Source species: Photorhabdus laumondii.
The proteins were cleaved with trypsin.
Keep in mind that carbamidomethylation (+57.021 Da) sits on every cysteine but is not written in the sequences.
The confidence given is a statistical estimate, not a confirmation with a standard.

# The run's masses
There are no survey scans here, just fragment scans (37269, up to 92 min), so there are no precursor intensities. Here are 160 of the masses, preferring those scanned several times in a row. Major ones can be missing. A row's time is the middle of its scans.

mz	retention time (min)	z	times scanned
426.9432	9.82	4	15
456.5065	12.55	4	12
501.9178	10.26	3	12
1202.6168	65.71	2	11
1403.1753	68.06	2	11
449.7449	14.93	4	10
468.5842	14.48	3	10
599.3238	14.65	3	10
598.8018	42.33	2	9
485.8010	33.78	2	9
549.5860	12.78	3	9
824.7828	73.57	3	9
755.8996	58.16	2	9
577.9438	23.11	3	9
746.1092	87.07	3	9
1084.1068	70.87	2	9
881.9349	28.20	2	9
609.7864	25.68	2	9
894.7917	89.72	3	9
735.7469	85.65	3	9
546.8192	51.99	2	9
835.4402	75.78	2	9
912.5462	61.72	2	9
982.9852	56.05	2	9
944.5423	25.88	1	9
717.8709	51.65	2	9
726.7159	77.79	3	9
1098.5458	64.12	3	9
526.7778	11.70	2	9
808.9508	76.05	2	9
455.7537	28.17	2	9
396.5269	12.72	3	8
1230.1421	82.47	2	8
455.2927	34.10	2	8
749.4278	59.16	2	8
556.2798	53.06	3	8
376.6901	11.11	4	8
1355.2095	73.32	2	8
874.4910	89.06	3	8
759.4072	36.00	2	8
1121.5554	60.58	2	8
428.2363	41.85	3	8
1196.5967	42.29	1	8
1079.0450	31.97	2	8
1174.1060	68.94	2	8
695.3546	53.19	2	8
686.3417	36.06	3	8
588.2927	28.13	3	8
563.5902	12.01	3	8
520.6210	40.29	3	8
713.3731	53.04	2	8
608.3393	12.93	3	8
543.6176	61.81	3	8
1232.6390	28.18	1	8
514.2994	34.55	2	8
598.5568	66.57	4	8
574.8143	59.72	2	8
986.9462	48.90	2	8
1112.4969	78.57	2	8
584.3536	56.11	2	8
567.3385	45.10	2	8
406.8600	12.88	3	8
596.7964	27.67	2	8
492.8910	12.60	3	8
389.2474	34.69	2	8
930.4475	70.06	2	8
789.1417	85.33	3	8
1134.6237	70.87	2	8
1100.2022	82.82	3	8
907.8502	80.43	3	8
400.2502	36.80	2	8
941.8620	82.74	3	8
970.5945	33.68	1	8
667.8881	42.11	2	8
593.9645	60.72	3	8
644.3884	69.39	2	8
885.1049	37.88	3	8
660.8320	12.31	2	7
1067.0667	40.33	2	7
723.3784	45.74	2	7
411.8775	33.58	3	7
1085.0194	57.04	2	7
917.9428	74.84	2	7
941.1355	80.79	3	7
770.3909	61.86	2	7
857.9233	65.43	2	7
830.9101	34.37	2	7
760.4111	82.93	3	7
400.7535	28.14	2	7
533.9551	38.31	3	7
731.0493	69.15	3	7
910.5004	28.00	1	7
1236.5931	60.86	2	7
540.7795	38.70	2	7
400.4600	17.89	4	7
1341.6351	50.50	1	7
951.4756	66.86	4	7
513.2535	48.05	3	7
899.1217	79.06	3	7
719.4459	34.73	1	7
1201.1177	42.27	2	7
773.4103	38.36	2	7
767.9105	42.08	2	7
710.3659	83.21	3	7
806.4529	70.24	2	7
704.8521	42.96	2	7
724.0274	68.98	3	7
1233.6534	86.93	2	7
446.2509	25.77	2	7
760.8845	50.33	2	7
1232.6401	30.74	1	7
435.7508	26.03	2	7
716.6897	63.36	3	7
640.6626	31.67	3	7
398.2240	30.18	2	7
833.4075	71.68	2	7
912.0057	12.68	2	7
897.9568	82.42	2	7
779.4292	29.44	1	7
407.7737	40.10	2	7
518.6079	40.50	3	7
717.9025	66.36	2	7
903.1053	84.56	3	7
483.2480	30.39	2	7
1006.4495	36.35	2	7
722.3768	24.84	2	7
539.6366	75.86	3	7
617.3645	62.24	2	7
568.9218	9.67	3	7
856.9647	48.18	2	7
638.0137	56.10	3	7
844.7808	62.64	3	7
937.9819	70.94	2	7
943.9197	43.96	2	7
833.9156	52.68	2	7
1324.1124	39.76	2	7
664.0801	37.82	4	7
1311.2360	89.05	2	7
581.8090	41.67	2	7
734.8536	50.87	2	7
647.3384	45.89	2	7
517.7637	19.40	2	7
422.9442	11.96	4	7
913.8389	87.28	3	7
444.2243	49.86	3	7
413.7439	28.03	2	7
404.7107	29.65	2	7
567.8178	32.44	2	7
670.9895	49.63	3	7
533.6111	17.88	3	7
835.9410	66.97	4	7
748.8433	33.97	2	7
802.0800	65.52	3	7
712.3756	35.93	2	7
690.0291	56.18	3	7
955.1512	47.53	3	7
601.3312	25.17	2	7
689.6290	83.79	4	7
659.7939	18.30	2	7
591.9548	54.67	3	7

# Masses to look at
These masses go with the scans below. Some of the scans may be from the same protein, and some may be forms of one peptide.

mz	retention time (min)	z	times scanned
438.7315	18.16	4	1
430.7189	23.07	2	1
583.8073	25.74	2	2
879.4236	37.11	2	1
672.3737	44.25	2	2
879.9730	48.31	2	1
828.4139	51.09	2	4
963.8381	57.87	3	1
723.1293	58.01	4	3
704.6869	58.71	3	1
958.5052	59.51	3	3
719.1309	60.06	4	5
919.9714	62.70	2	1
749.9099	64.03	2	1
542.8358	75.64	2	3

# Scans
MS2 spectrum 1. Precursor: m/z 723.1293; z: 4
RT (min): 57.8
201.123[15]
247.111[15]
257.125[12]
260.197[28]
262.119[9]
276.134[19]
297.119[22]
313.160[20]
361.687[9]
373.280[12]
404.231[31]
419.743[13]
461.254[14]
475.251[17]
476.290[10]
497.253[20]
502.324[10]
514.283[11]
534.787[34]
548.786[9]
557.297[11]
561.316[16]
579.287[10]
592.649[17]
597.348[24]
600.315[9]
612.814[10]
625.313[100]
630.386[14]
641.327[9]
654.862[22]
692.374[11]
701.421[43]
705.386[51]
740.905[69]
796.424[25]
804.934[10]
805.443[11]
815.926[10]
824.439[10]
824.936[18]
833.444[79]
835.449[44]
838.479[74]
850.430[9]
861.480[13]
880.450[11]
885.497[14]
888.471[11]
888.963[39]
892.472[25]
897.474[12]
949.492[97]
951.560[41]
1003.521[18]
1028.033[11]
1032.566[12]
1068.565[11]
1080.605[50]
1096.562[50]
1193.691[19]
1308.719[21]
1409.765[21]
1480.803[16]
Fragment assignments: 260.197 y2; 373.280 y3; 502.324 y4; 630.386 y5; 701.421 y6; 838.479 y7; 419.743 y7^2+; 951.560 y8; 476.290 y8^2+; 1080.605 y9; 1193.691 y10; 597.348 y10^2+; 1308.719 y11; 654.862 y11^2+; 1409.765 y12; 705.386 y12^2+; 1480.803 y13; 740.905 y13^2+; 804.934 y14^2+; 833.444 y15^2+; 897.474 y16^2+; 1028.033 y19^2+; 247.111 b2; 497.253 b4; 625.313 b5; 313.160 b5^2+; 361.687 b6^2+; 835.449 b7; 892.472 b8; 949.492 b9; 475.251 b9^2+; 1096.562 b10; 548.786 b10^2+; 612.814 b11^2+; 641.327 b12^2+; 796.424 y14-17^2+; 824.439 y15-18^2+; 824.936 y15-17^2+; 888.471 y16-18^2+; 888.963 y16-17^2+; 561.316 b5-64; 885.497 b9-64; 1032.566 b10-64; 1068.565 a10; 257.125 int(GQA); 262.119 int(GGF); 276.134 int(FQ); 600.315 int(PLGGFQ); 805.443 y14^2+ isotope
Best hit: VM[Oxidation]IHQPLGGFQGQATDIEIHAQEILK - 99%
Source protein: ATP-dependent Clp protease proteolytic subunit (clpP, Q7N0L3)

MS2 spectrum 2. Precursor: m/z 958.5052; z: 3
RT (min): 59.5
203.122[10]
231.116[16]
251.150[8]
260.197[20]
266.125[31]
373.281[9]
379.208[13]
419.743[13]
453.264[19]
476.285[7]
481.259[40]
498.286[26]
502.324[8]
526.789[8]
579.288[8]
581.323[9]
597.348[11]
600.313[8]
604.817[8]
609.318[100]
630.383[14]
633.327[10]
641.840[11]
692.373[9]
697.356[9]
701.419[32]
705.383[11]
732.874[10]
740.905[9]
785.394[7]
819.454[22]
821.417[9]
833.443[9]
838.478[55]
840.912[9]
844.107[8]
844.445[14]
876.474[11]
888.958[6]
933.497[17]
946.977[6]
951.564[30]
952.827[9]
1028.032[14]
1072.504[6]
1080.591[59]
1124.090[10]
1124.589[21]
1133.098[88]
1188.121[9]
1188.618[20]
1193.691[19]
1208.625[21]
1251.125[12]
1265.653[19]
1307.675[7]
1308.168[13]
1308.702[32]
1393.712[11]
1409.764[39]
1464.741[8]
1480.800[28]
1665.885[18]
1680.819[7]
Against scan 1, this peptide measures about 15.99 Da lighter. The peaks in common include that scan's y10, y10^2+, y12, y12^2+, y13, y13^2+, y15^2+ and y19^2+. Moved by the same mass: scan 1's b2 to 231.116, b4 to 481.259, b5 to 609.318, b7 to 819.454, b8 to 876.474.
Fragment assignments: 260.197 y2; 373.281 y3; 502.324 y4; 630.383 y5; 701.419 y6; 838.478 y7; 419.743 y7^2+; 951.564 y8; 476.285 y8^2+; 1193.691 y10; 597.348 y10^2+; 1409.764 y12; 705.383 y12^2+; 1480.800 y13; 740.905 y13^2+; 1665.885 y15; 833.443 y15^2+; 1028.032 y19^2+; 1133.098 y21^2+; 844.107 y23^3+; 231.116 b2; 481.259 b4; 609.318 b5; 819.454 b7; 876.474 b8; 933.497 b9; 1208.625 b11; 604.817 b11^2+; 1265.653 b12; 633.327 b12^2+; 1393.712 b13; 697.356 b13^2+; 1464.741 b14; 732.874 b14^2+; 1680.819 b16; 840.912 b16^2+; 1251.125 b23^2+; 1124.090 y21-18^2+; 1124.589 y21-17^2+; 1188.121 y22-18^2+; 1188.618 y22-17^2+; 203.122 a2; 453.264 a4; 581.323 a5; 952.827 precursor-17^3+; 251.150 int(IH); 266.125 int(HQ); 379.208 int(IHQ); 600.313 int(PLGGFQ); 844.445 y23^3+ isotope
Best hit: VMIHQPLGGFQGQATDIEIHAQEILK - 99%
Source protein: ATP-dependent Clp protease proteolytic subunit (clpP, Q7N0L3)

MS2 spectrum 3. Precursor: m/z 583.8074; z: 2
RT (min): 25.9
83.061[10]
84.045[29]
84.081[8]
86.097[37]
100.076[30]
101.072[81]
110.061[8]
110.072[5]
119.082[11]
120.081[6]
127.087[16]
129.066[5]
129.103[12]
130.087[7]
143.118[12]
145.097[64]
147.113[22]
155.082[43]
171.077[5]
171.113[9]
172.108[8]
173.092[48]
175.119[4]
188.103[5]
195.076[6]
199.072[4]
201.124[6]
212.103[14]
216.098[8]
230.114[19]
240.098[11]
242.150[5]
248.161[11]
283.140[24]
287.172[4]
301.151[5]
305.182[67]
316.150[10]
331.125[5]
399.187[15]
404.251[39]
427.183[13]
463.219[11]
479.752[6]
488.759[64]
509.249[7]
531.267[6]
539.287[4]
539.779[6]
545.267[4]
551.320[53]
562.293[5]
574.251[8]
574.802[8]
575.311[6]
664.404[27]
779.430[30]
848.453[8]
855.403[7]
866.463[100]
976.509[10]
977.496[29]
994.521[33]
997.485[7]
Fragment assignments: 147.113 y1; 248.161 y2; 305.182 y3; 404.251 y4; 551.320 y5; 664.404 y6; 779.430 y7; 866.463 y8; 994.521 y9; 173.092 b2; 301.151 b3; 129.103 y1-18; 130.087 y1-17; 287.172 y3-18; 848.453 y8-18; 976.509 y9-18; 977.496 y9-17; 488.759 y9-18^2+; 539.287 y10-18^2+; 539.779 y10-17^2+; 155.082 b2-18; 283.140 b3-18; 145.097 a2; 574.802 precursor-18^2+; 188.103 int(QS-28); 212.103 int(TQ-18); 216.098 int(QS); 230.114 int(TQ); 316.150 int(SDI); 331.125 int(QSD); 463.219 int(SDIF); 84.045 imm Q-17; 84.081 imm K-17; 86.097 imm L/I; 101.072 imm Q; 120.081 imm F; 575.311 precursor-18^2+ isotope
Best hit: ATQSDIFVGTK - 99%
Source protein: PTS ascorbate transporter subunit IIB (GPY51_04545, A0A6L9JJS8)

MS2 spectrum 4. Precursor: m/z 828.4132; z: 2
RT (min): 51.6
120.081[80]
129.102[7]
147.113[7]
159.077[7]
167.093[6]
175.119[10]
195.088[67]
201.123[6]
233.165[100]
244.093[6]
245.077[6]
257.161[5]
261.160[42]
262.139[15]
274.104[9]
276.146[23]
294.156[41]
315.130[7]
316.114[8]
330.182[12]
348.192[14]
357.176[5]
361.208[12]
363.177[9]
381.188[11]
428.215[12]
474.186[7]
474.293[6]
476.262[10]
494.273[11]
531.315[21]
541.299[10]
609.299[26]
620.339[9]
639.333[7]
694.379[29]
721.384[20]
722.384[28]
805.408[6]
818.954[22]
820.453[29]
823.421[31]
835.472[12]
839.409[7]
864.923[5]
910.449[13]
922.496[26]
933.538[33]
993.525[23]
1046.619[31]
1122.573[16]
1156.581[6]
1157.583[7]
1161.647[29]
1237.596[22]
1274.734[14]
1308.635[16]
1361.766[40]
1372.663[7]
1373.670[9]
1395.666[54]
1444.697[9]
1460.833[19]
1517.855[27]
Fragment assignments: 147.113 y1; 262.139 y2; 361.208 y3; 474.293 y4; 531.315 y5; 694.379 y6; 823.421 y7; 922.496 y8; 993.525 y9; 1122.573 y10; 1237.596 y11; 1308.635 y12; 1395.666 y13; 261.160 b2; 348.192 b3; 129.102 y1-18; 805.408 y7-18; 330.182 b3-18; 233.165 a2; 159.077 int(SA); 201.123 int(LS); 245.077 int(DE); 274.104 int(SAD); 316.114 int(ADE); 120.081 imm F
Best hit: FLSADEAVEYGLVDK - 99%
Source protein: ATP-dependent Clp protease proteolytic subunit (clpP, Q7N0L3)
Likely co-fragmented peptide: HGVSLDIIVTSTGLSR, 2+, precursor 827.96. Ions: 175.119 y1; 195.088 b2; 294.156 b3; 381.188 b4; 494.273 b5; 609.299 b6; 620.339 y6; 721.384 y7; 722.384 b7; 820.453 y8; 835.472 b8; 933.538 y9; 1046.619 y10; 1161.647 y11; 1274.734 y12; 1361.766 y13; 1460.833 y14; 1517.855 y15

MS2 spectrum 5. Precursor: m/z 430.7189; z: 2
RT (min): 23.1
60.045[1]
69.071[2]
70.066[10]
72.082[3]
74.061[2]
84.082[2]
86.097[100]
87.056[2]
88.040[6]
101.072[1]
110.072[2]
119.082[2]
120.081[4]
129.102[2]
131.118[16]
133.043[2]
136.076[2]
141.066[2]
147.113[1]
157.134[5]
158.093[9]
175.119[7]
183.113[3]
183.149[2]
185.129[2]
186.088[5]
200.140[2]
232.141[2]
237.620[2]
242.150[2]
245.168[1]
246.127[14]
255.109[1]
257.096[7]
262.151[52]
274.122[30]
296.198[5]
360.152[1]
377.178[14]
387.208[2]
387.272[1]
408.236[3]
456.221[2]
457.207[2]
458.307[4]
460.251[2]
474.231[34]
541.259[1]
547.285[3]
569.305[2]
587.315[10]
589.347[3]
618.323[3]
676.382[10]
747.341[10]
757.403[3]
Fragment assignments: 175.119 y1; 262.151 y2; 377.178 y3; 474.231 y4; 237.620 y4^2+; 587.315 y5; 747.341 y6; 274.122 b2; 387.208 b3; 158.093 y1-17; 360.152 y3-17; 456.221 y4-18; 457.207 y4-17; 569.305 y5-18; 246.127 a2; 60.045 imm S; 70.066 imm P; 86.097 imm L/I; 133.043 imm C(cam)
Best hit: ICLPN[Deamidated]SR - 90%
Source protein: ATP-dependent Clp protease proteolytic subunit (clpP, Q7N0L3)

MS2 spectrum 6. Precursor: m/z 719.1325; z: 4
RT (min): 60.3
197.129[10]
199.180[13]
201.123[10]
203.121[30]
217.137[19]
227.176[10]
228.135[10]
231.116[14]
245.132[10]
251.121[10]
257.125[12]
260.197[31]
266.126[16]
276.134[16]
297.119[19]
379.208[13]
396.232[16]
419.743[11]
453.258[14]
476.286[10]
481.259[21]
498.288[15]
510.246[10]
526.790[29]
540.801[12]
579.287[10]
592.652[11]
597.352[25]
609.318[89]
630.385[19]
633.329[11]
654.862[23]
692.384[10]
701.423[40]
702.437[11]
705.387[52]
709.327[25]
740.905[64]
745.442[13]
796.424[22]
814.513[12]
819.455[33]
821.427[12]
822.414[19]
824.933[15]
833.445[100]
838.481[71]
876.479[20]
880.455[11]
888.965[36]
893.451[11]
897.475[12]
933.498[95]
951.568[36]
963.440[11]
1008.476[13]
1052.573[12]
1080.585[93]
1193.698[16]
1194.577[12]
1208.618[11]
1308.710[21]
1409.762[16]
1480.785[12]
The same neutral mass as scan 2, in a different charge state. Shared peaks include scan 2's y8^2+, y10, y10^2+, y12, y12^2+, y13, y13^2+ and y15^2+.
Fragment assignments: 260.197 y2; 630.385 y5; 701.423 y6; 838.481 y7; 419.743 y7^2+; 951.568 y8; 476.286 y8^2+; 1193.698 y10; 597.352 y10^2+; 1308.710 y11; 654.862 y11^2+; 1409.762 y12; 705.387 y12^2+; 1480.785 y13; 740.905 y13^2+; 833.445 y15^2+; 231.116 b2; 481.259 b4; 609.318 b5; 819.455 b7; 876.479 b8; 933.498 b9; 1208.618 b11; 633.329 b12^2+; 796.424 y14-17^2+; 824.933 y15-17^2+; 203.121 a2; 453.258 a4; 199.180 int(IL-28); 217.137 int(MI-28); 227.176 int(IL); 228.135 int(LGG); 245.132 int(MI); 257.125 int(GQA); 266.126 int(HQ); 276.134 int(FQ); 379.208 int(IHQ); 510.246 int(MIHQ); 702.437 y6 isotope
Best hit: VMIHQPLGGFQGQATDIEIHAQEILK - 99%
Source protein: ATP-dependent Clp protease proteolytic subunit (clpP, Q7N0L3)

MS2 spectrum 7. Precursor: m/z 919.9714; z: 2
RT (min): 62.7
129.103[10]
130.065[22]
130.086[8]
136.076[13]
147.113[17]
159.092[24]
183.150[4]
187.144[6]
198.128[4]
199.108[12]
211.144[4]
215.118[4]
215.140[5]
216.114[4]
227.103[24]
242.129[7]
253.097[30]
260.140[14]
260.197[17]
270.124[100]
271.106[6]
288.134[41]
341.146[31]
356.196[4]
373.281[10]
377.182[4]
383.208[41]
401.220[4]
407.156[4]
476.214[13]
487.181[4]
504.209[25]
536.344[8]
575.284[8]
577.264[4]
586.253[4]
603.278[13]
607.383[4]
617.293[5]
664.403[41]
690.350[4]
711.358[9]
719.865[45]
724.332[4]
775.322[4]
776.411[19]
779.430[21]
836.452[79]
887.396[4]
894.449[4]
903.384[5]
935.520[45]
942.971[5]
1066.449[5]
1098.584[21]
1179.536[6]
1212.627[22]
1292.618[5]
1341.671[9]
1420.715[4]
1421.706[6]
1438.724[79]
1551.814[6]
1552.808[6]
Fragment assignments: -
Best hit: no confident match

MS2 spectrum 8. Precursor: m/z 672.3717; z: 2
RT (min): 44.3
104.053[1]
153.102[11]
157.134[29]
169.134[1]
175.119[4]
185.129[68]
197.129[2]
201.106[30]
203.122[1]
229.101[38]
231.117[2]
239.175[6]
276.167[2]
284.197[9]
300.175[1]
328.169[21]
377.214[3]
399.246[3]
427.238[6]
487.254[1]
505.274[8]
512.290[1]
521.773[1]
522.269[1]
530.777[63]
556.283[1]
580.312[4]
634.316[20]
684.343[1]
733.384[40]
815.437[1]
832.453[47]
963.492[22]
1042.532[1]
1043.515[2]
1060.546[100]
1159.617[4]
Fragment assignments: 175.119 y1; 276.167 y2; 377.214 y3; 505.274 y4; 634.316 y5; 733.384 y6; 832.453 y7; 963.492 y8; 1060.546 y9; 530.777 y9^2+; 1159.617 y10; 580.312 y10^2+; 185.129 b2; 284.197 b3; 512.290 b5; 1042.532 y9-18; 1043.515 y9-17; 521.773 y9-18^2+; 522.269 y9-17^2+; 157.134 a2; 169.134 int(VP-28); 197.129 int(VP); 201.106 int(PM-28); 203.122 int(MV-28); 229.101 int(PM); 231.117 int(MV); 328.169 int(VPM); 427.238 int(VPMV); 556.283 int(PMVVE); 684.343 int(PMVVEQ); 104.053 imm M
Best hit: ALVPMVVEQTTR - 99%
Source protein: ATP-dependent Clp protease proteolytic subunit (clpP, Q7N0L3)

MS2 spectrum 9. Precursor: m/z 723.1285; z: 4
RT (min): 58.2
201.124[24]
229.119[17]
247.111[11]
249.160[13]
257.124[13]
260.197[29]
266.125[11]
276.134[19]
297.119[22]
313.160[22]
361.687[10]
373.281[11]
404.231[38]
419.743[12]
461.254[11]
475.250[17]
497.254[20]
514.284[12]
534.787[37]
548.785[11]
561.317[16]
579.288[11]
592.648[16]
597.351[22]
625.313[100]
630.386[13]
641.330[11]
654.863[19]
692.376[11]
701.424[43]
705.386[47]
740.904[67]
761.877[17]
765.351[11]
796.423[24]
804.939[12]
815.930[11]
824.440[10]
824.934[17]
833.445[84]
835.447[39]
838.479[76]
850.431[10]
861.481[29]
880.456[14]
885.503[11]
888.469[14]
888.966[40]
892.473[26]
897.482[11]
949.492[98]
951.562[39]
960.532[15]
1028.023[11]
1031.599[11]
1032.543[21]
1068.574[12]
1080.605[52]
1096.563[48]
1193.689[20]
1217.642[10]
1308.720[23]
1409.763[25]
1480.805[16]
Same precursor as scan 1 and at about the same time. Shared peaks include that scan's y12, y12^2+, y13, y13^2+, y14^2+, y15^2+, y16^2+ and y19^2+.
Fragment assignments: 260.197 y2; 373.281 y3; 630.386 y5; 701.424 y6; 838.479 y7; 419.743 y7^2+; 951.562 y8; 1080.605 y9; 1193.689 y10; 597.351 y10^2+; 1308.720 y11; 654.863 y11^2+; 1409.763 y12; 705.386 y12^2+; 1480.805 y13; 740.904 y13^2+; 804.939 y14^2+; 833.445 y15^2+; 897.482 y16^2+; 1028.023 y19^2+; 247.111 b2; 497.254 b4; 625.313 b5; 313.160 b5^2+; 361.687 b6^2+; 835.447 b7; 892.473 b8; 949.492 b9; 475.250 b9^2+; 1096.563 b10; 548.785 b10^2+; 641.330 b12^2+; 796.423 y14-17^2+; 824.440 y15-18^2+; 824.934 y15-17^2+; 888.469 y16-18^2+; 888.966 y16-17^2+; 561.317 b5-64; 885.503 b9-64; 1217.642 b12-64; 1068.574 a10; 201.124 int(DI-28); 229.119 int(DI); 257.124 int(GQA); 266.125 int(HQ); 276.134 int(FQ)
Best hit: VM[Oxidation]IHQPLGGFQGQATDIEIHAQEILK - 99%
Source protein: ATP-dependent Clp protease proteolytic subunit (clpP, Q7N0L3)

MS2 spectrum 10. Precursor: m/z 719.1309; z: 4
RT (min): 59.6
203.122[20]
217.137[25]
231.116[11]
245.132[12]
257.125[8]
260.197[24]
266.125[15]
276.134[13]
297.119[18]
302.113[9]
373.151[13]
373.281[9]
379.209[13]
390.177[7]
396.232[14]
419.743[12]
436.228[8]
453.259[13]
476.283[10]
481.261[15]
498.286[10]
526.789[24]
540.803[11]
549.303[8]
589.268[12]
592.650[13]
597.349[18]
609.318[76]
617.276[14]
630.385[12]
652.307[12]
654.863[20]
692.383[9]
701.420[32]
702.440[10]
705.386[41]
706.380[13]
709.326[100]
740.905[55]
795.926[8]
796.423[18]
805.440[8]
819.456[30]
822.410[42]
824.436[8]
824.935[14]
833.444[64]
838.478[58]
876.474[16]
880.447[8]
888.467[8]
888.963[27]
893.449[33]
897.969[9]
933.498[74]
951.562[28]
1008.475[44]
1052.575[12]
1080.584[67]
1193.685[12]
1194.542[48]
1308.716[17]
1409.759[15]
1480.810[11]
Same neutral mass as scan 2, at another charge and at about the same time. The peaks in common include that scan's y8^2+, y10, y10^2+, y12, y12^2+, y13, y13^2+ and y15^2+.
Fragment assignments: 260.197 y2; 373.281 y3; 630.385 y5; 701.420 y6; 838.478 y7; 419.743 y7^2+; 951.562 y8; 476.283 y8^2+; 1193.685 y10; 597.349 y10^2+; 1308.716 y11; 654.863 y11^2+; 1409.759 y12; 705.386 y12^2+; 1480.810 y13; 740.905 y13^2+; 833.444 y15^2+; 231.116 b2; 481.261 b4; 609.318 b5; 819.456 b7; 876.474 b8; 933.498 b9; 795.926 y14-18^2+; 796.423 y14-17^2+; 824.436 y15-18^2+; 824.935 y15-17^2+; 203.122 a2; 453.259 a4; 257.125 int(GQA); 266.125 int(HQ); 276.134 int(FQ); 379.209 int(IHQ); 390.177 int(GGFQ)
Best hit: VMIHQPLGGFQGQATDIEIHAQEILK - 99%
Source protein: ATP-dependent Clp protease proteolytic subunit (clpP, Q7N0L3)
Likely co-fragmented peptide: LMWDAIGSEFGGR, 2+, precursor 719.84. Ions: 245.132 b2; 436.228 y4; 617.276 b5; 652.307 y6; 709.326 y7; 822.410 y8; 893.449 y9; 1008.475 y10; 1194.542 y11

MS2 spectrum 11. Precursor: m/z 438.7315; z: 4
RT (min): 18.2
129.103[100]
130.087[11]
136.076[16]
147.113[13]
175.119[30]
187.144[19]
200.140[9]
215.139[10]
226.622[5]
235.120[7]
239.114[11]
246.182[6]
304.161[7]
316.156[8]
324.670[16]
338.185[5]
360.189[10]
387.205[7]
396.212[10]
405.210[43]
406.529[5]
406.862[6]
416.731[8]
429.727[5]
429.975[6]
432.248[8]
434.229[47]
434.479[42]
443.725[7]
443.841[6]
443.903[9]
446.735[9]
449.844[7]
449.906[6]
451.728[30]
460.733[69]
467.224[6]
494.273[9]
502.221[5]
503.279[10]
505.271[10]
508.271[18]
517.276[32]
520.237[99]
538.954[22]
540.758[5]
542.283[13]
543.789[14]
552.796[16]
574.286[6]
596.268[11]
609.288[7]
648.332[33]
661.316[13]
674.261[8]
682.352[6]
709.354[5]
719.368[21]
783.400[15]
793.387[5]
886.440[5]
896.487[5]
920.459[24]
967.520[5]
Fragment assignments: 175.119 y1; 304.161 y2; 405.210 y3; 520.237 y4; 648.332 y5; 324.670 y5^2+; 719.368 y6; 360.189 y6^2+; 416.731 y7^2+; 434.229 y11^3+; 505.271 y13^3+; 538.954 y14^3+; 239.114 b2; 226.622 b4^2+; 396.212 b7^2+; 920.459 b8; 460.733 b8^2+; 517.276 b9^2+; 552.796 b10^2+; 449.906 b12^3+; 387.205 y3-18; 502.221 y4-18; 316.156 y5-17^2+; 451.728 b8-18^2+; 508.271 b9-18^2+; 543.789 b10-18^2+; 434.479 precursor-17^4+; 200.140 int(AK)
Best hit: HTGRPIEEIAKDTER - 99%
Source protein: ATP-dependent Clp protease proteolytic subunit (clpP, Q7N0L3)

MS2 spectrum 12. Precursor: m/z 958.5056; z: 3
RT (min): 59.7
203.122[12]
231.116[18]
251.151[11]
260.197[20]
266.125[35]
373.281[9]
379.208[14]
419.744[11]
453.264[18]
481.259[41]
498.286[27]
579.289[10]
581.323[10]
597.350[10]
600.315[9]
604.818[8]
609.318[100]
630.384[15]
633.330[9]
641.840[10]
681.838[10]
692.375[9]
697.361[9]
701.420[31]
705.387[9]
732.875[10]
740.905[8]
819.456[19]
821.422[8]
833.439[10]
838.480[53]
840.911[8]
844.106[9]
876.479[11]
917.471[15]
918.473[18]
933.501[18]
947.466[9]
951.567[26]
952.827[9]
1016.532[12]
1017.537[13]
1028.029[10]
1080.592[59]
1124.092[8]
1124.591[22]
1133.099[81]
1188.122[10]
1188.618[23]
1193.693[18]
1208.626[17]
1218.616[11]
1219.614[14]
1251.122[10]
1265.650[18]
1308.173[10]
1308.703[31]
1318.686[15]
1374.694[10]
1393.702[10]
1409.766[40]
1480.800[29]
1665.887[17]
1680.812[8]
The same neutral mass as scan 10, at another charge and at about the same time. The peaks in common include that scan's y8, y10, y10^2+, y12, y12^2+, y13, y13^2+ and y15^2+.
Fragment assignments: 260.197 y2; 373.281 y3; 630.384 y5; 701.420 y6; 838.480 y7; 419.744 y7^2+; 951.567 y8; 1193.693 y10; 597.350 y10^2+; 1409.766 y12; 705.387 y12^2+; 1480.800 y13; 740.905 y13^2+; 1665.887 y15; 833.439 y15^2+; 1028.029 y19^2+; 1133.099 y21^2+; 844.106 y23^3+; 231.116 b2; 481.259 b4; 609.318 b5; 819.456 b7; 876.479 b8; 933.501 b9; 1208.626 b11; 604.818 b11^2+; 1265.650 b12; 633.330 b12^2+; 1393.702 b13; 697.361 b13^2+; 732.875 b14^2+; 1680.812 b16; 840.911 b16^2+; 1251.122 b23^2+; 1124.092 y21-18^2+; 1124.591 y21-17^2+; 1188.122 y22-18^2+; 1188.618 y22-17^2+; 203.122 a2; 453.264 a4; 581.323 a5; 952.827 precursor-17^3+; 251.151 int(IH); 266.125 int(HQ); 379.208 int(IHQ); 600.315 int(PLGGFQ)
Best hit: VMIHQPLGGFQGQATDIEIHAQEILK - 99%
Source protein: ATP-dependent Clp protease proteolytic subunit (clpP, Q7N0L3)

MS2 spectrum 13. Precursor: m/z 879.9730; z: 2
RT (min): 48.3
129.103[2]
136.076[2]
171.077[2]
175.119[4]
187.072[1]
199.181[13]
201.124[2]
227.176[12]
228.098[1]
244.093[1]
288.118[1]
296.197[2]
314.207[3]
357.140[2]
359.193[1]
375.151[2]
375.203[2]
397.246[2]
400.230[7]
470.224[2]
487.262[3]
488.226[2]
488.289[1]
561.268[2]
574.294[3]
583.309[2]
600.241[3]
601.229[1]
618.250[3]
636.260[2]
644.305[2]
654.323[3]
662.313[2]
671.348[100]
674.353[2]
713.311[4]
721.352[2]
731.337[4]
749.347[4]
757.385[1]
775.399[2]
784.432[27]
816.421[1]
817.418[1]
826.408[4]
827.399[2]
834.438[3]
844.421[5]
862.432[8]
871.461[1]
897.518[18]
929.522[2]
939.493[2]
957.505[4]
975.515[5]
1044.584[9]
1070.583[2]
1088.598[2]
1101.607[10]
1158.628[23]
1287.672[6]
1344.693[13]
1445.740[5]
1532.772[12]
Fragment assignments: 175.119 y1; 400.230 y3; 487.262 y4; 574.294 y5; 671.348 y6; 784.432 y7; 897.518 y8; 1044.584 y9; 1101.607 y10; 1158.628 y11; 1287.672 y12; 1344.693 y13; 1445.740 y14; 1532.772 y15; 227.176 b2; 314.207 b3; 862.432 b9; 975.515 b10; 1088.598 b11; 654.323 y6-17; 296.197 b3-18; 397.246 b4-18; 583.309 b6-18; 844.421 b9-18; 957.505 b10-18; 1070.583 b11-18; 199.181 a2; 834.438 a9; 871.461 precursor-17^2+; 187.072 int(GE); 201.124 int(LS); 244.093 int(GEG); 288.118 int(TGE); 359.193 int(LSTG); 375.151 int(STGE); 375.203 int(GGFI)
Best hit: ILSTGEGGFIIPSSPQR - 99%
Source protein: Aminotransferase class V-fold PLP-dependent enzyme (GPY51_03705, A0A6L9JJA8)

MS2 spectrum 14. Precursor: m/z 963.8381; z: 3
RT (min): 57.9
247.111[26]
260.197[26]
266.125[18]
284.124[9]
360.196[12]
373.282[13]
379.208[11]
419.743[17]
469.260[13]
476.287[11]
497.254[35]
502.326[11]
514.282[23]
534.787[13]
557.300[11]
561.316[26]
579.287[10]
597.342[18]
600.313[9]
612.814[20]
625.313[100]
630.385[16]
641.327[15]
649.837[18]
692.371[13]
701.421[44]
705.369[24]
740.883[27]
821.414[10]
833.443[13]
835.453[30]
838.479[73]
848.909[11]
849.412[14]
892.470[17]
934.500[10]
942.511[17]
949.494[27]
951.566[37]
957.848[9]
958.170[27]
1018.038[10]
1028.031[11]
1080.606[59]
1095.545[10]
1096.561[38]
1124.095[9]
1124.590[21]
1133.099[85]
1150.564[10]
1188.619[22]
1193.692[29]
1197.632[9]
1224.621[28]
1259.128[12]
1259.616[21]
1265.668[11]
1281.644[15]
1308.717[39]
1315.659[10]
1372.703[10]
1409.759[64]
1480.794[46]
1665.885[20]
The same neutral mass as scan 1, at another charge and at about the same time. Shared peaks include scan 1's y8, y8^2+, y9, y10, y11, y12, y15^2+ and y19^2+.
Fragment assignments: 260.197 y2; 373.282 y3; 502.326 y4; 630.385 y5; 701.421 y6; 838.479 y7; 419.743 y7^2+; 951.566 y8; 476.287 y8^2+; 1080.606 y9; 1193.692 y10; 1308.717 y11; 1409.759 y12; 1665.885 y15; 833.443 y15^2+; 1028.031 y19^2+; 1133.099 y21^2+; 1265.668 y23^2+; 247.111 b2; 360.196 b3; 497.254 b4; 625.313 b5; 835.453 b7; 892.470 b8; 949.494 b9; 1096.561 b10; 1224.621 b11; 612.814 b11^2+; 1281.644 b12; 641.327 b12^2+; 848.909 b16^2+; 1259.128 b23^2+; 1315.659 b24^2+; 1124.095 y21-18^2+; 1124.590 y21-17^2+; 1188.619 y22-17^2+; 561.316 b5-64; 469.260 a4; 942.511 precursor-64^3+; 958.170 precursor-17^3+; 266.125 int(HQ); 379.208 int(IHQ); 600.313 int(PLGGFQ); 849.412 b16^2+ isotope; 1259.616 b23^2+ isotope
Best hit: VM[Oxidation]IHQPLGGFQGQATDIEIHAQEILK - 99%
Source protein: ATP-dependent Clp protease proteolytic subunit (clpP, Q7N0L3)

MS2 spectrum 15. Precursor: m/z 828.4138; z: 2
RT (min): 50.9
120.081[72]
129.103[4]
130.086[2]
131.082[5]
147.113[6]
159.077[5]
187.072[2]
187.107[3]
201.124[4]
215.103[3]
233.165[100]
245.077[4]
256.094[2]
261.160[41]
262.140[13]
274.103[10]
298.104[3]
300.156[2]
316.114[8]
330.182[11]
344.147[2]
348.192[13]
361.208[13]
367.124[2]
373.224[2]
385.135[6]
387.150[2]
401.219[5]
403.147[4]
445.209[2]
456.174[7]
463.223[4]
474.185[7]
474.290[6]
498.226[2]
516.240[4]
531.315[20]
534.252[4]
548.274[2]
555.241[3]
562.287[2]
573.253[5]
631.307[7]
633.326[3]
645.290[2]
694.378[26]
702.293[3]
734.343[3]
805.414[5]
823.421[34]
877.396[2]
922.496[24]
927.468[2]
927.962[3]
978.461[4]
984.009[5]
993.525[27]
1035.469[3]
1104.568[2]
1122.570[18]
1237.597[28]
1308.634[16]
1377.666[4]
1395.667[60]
Same precursor as scan 4. The peaks in common include scan 4's y6, y7, y8, y9, y10, y11, y12 and y13.
Fragment assignments: 147.113 y1; 262.140 y2; 361.208 y3; 474.290 y4; 531.315 y5; 694.378 y6; 823.421 y7; 922.496 y8; 993.525 y9; 1122.570 y10; 1237.597 y11; 1308.634 y12; 1395.667 y13; 261.160 b2; 348.192 b3; 534.252 b5; 734.343 b7; 129.103 y1-18; 130.086 y1-17; 805.414 y7-18; 1104.568 y10-18; 1377.666 y13-18; 330.182 b3-18; 401.219 b4-18; 516.240 b5-18; 645.290 b6-18; 233.165 a2; 131.082 int(SA-28); 159.077 int(SA); 187.072 int(AD); 187.107 int(VD-28); 201.124 int(LS); 215.103 int(VD); 245.077 int(DE); 256.094 int(SAD-18); 274.103 int(SAD); 298.104 int(ADE-18); 300.156 int(EAV); 316.114 int(ADE); 387.150 int(ADEA); 403.147 int(SADE); 463.223 int(AVEY); 120.081 imm F
Best hit: FLSADEAVEYGLVDK - 99%
Source protein: ATP-dependent Clp protease proteolytic subunit (clpP, Q7N0L3)

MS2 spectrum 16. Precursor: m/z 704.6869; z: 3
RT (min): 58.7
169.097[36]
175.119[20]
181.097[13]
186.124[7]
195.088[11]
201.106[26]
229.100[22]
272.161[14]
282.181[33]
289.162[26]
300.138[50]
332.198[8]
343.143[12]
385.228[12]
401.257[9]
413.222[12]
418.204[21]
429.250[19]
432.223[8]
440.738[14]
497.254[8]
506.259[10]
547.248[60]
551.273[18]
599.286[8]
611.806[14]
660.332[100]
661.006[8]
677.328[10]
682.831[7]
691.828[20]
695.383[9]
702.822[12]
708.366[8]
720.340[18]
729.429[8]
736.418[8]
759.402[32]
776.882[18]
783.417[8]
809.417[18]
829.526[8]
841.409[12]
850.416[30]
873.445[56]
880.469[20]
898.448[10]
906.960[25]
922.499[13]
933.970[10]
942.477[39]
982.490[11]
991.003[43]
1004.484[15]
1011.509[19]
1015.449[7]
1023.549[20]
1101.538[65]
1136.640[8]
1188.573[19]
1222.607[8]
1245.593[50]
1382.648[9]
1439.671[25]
Fragment assignments: 175.119 y1; 289.162 y2; 418.204 y3; 547.248 y4; 660.332 y5; 759.402 y6; 873.445 y7; 1004.484 y8; 1101.538 y9; 551.273 y9^2+; 1188.573 y10; 1245.593 y11; 1382.648 y12; 691.828 y12^2+; 1439.671 y13; 720.340 y13^2+; 776.882 y14^2+; 850.416 y15^2+; 906.960 y16^2+; 942.477 y17^2+; 991.003 y18^2+; 661.006 y18^3+; 229.100 b2; 300.138 b3; 413.222 b4; 1011.509 b10; 506.259 b10^2+; 677.328 b13^2+; 841.409 y15-18^2+; 898.448 y16-17^2+; 933.970 y17-17^2+; 982.490 y18-17^2+; 497.254 b10-18^2+; 201.106 a2; 385.228 a4; 169.097 int(PA); 195.088 int(GH); 282.181 int(PAL); 332.198 int(ALF); 343.143 int(PMN); 429.250 int(PALF)
Best hit: MPALFIGHGSPMNVLEENR - 99%
Source protein: 4,5-DOPA dioxygenase extradiol (ygiD, A0A6L9JRG0)

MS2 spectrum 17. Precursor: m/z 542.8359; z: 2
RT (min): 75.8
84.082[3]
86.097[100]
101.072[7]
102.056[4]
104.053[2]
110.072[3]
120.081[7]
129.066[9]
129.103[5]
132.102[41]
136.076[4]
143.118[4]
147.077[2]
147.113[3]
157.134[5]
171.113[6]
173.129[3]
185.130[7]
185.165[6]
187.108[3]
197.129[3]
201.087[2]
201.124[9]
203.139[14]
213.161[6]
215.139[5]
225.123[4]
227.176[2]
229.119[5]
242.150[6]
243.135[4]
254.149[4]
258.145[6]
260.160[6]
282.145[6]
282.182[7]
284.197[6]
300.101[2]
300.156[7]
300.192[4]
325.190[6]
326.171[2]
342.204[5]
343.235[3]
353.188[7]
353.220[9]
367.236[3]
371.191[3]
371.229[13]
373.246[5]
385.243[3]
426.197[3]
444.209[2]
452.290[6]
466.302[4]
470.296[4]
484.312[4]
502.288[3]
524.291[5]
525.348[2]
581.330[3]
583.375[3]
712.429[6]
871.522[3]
Fragment assignments: 132.102 y1; 203.139 y2; 260.160 y3; 373.246 y4; 502.288 y5; 201.124 b2; 300.192 b3; 371.229 b4; 484.312 b5; 712.429 b7; 185.130 y2-18; 242.150 y3-18; 282.182 b3-18; 353.220 b4-18; 466.302 b5-18; 173.129 a2; 343.235 a4; 101.072 int(GA-28); 129.066 int(GA); 143.118 int(VA-28); 171.113 int(VA); 185.165 int(LV-28); 187.108 int(SV); 213.161 int(LV); 215.139 int(EL-28); 225.123 int(EL-18); 229.119 int(VE); 243.135 int(EL); 258.145 int(SVA); 282.145 int(ELG-18); 284.197 int(VAL); 300.156 int(ELG); 342.204 int(LVE); 371.191 int(ELGA); 86.097 imm L/I; 102.056 imm E
Best hit: LSVALVELGAL - 99%
Source protein: PTS ascorbate transporter subunit IIB (GPY51_04545, A0A6L9JJS8)

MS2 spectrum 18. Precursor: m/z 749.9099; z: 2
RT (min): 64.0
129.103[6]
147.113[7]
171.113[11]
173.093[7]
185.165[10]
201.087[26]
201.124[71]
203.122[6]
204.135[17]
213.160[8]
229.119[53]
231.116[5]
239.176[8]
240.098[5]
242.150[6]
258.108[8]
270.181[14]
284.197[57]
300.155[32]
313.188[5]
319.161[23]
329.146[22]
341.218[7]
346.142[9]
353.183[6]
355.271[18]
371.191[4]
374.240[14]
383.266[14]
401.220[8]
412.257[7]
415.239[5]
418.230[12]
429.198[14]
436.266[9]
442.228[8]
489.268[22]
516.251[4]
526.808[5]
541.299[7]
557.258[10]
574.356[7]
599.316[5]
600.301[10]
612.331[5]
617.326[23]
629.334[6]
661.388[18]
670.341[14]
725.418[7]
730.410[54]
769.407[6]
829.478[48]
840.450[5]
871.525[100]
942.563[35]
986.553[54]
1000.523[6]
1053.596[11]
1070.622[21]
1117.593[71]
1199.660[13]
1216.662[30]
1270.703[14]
Fragment assignments: 147.113 y1; 204.135 y2; 319.161 y3; 418.230 y4; 489.268 y5; 617.326 y6; 730.410 y7; 829.478 y8; 415.239 y8^2+; 942.563 y9; 1070.622 y10; 1199.660 y11; 1270.703 y12; 229.119 b2; 300.155 b3; 429.198 b4; 557.258 b5; 670.341 b6; 769.407 b7; 129.103 y1-18; 599.316 y6-18; 600.301 y6-17; 1053.596 y10-17; 526.808 y10-18^2+; 201.124 a2; 173.093 int(AE-28); 185.165 int(LV-28); 201.087 int(AE); 213.160 int(LV); 240.098 int(EQ-18); 242.150 int(QL); 258.108 int(EQ); 313.188 int(IQA); 329.146 int(AEQ); 341.218 int(QLV); 353.183 int(EQL-18); 371.191 int(EQL); 412.257 int(VIQA); 442.228 int(IAEQ)
Best hit: DIAEQLVIQAVDGK - 99%
Source protein: PTS ascorbate transporter subunit IIB (GPY51_04545, A0A6L9JJS8)
Likely co-fragmented peptide: LGIVMDPISSINIK, 2+, precursor 750.43. Ions: 171.113 b2; 284.197 b3; 374.240 y3; 383.266 b4; 574.356 y5; 629.334 b6; 661.388 y6; 871.525 y8; 986.553 y9; 1117.593 y10; 1216.662 y11

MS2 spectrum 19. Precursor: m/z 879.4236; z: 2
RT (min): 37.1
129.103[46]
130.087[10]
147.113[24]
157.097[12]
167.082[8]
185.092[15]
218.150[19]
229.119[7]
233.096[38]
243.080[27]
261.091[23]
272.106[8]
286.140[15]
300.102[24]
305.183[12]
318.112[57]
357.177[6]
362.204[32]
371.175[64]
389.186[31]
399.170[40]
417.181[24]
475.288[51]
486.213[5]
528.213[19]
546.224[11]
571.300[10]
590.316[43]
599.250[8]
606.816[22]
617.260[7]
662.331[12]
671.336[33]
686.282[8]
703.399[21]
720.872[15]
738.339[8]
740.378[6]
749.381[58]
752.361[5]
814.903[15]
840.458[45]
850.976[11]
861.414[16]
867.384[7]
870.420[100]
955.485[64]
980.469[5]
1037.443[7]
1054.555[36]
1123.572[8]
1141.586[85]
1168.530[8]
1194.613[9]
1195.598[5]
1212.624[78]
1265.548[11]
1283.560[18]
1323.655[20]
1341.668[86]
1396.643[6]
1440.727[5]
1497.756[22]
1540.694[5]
Fragment assignments: 147.113 y1; 218.150 y2; 305.183 y3; 362.204 y4; 475.288 y5; 590.316 y6; 703.399 y7; 840.458 y8; 955.485 y9; 1054.555 y10; 1141.586 y11; 571.300 y11^2+; 1212.624 y12; 606.816 y12^2+; 1341.668 y13; 671.336 y13^2+; 1440.727 y14; 720.872 y14^2+; 1497.756 y15; 749.381 y15^2+; 814.903 y16^2+; 261.091 b2; 318.112 b3; 417.181 b4; 546.224 b5; 617.260 b6; 1168.530 b11; 1283.560 b12; 1396.643 b13; 1540.694 b15; 129.103 y1-18; 130.087 y1-17; 1123.572 y11-18; 1194.613 y12-18; 1195.598 y12-17; 1323.655 y13-18; 662.331 y13-18^2+; 740.378 y15-18^2+; 243.080 b2-18; 300.102 b3-18; 399.170 b4-18; 599.250 b6-18; 686.282 b7-18; 1037.443 b10-18; 1265.548 b12-18; 233.096 a2; 389.186 a4; 870.420 precursor-18^2+; 157.097 int(GV); 229.119 int(VE); 286.140 int(GVE); 357.177 int(GVEA)
Best hit: EMGVEASVDHIDLGSAK - 99%
Source protein: PTS ascorbate transporter subunit IIB (GPY51_04545, A0A6L9JJS8)

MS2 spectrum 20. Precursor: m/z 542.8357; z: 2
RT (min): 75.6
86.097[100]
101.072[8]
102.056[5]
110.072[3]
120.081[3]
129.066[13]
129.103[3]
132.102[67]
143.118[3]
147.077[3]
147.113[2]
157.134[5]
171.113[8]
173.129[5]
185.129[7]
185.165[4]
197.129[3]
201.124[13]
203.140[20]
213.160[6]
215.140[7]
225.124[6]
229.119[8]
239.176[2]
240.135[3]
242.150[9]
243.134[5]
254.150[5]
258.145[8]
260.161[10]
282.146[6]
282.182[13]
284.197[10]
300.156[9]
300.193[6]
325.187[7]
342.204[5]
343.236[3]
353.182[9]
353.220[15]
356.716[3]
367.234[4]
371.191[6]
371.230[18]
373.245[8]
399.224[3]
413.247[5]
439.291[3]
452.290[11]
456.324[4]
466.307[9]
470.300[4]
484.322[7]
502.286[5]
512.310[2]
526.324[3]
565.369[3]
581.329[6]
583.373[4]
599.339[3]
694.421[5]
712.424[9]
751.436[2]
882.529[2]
The same precursor as scan 17 and at about the same time. The peaks in common include scan 17's b3, b4, b7, y1, y2, y3, y4 and y5.
Fragment assignments: 132.102 y1; 203.140 y2; 260.161 y3; 373.245 y4; 502.286 y5; 201.124 b2; 300.193 b3; 371.230 b4; 712.424 b7; 882.529 b9; 185.129 y2-18; 242.150 y3-18; 282.182 b3-18; 353.220 b4-18; 466.307 b5-18; 565.369 b6-18; 694.421 b7-18; 173.129 a2; 343.236 a4; 101.072 int(GA-28); 129.066 int(GA); 143.118 int(VA-28); 171.113 int(VA); 185.165 int(LV-28); 213.160 int(LV); 215.140 int(EL-28); 225.124 int(EL-18); 229.119 int(VE); 240.135 int(SVA-18); 243.134 int(EL); 258.145 int(SVA); 282.146 int(ELG-18); 284.197 int(VAL); 300.156 int(ELG); 342.204 int(LVE); 371.191 int(ELGA); 399.224 int(VELG); 86.097 imm L/I; 102.056 imm E
Best hit: LSVALVELGAL - 99%
Source protein: PTS ascorbate transporter subunit IIB (GPY51_04545, A0A6L9JJS8)

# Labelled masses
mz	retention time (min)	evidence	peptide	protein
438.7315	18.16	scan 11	HTGRPIEEIAKDTER	clpP
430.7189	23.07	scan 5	ICLPN[Deamidated]SR	clpP
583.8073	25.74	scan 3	ATQSDIFVGTK	PTS ascorbate transporter subunit IIB (A0A6L9JJS8)
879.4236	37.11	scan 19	EMGVEASVDHIDLGSAK	PTS ascorbate transporter subunit IIB (A0A6L9JJS8)
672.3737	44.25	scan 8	ALVPMVVEQTTR	clpP
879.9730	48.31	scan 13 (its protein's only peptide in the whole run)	ILSTGEGGFIIPSSPQR	Aminotransferase class V-fold PLP-dependent enzyme (A0A6L9JJA8) (rests on one peptide)
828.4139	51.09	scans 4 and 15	FLSADEAVEYGLVDK	clpP
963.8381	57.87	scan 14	VM[Oxidation]IHQPLGGFQGQATDIEIHAQEILK	clpP
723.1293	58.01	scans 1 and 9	VM[Oxidation]IHQPLGGFQGQATDIEIHAQEILK	clpP
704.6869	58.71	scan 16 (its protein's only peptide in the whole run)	MPALFIGHGSPMNVLEENR	ygiD (rests on one peptide)
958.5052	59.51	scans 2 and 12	VMIHQPLGGFQGQATDIEIHAQEILK	clpP
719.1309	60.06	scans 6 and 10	VMIHQPLGGFQGQATDIEIHAQEILK	clpP
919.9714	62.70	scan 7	unlabelled	-
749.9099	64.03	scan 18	DIAEQLVIQAVDGK	PTS ascorbate transporter subunit IIB (A0A6L9JJS8)
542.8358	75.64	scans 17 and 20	LSVALVELGAL	PTS ascorbate transporter subunit IIB (A0A6L9JJS8)

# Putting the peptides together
- Scans 1, 2, 4, 5, 6, 8, 9, 10, 11, 12, 14 and 15: 5 peptides of ATP-dependent Clp protease proteolytic subunit (clpP, Q7N0L3). These scans cover residues 15-26, 126-158, 170-184 and 187-201 of its 207 residues.
- Scans 3, 17, 18, 19 and 20: 4 peptides of PTS ascorbate transporter subunit IIB (GPY51_04545, A0A6L9JJS8). These scans cover residues 27-68 and 85-95 of its 95 residues.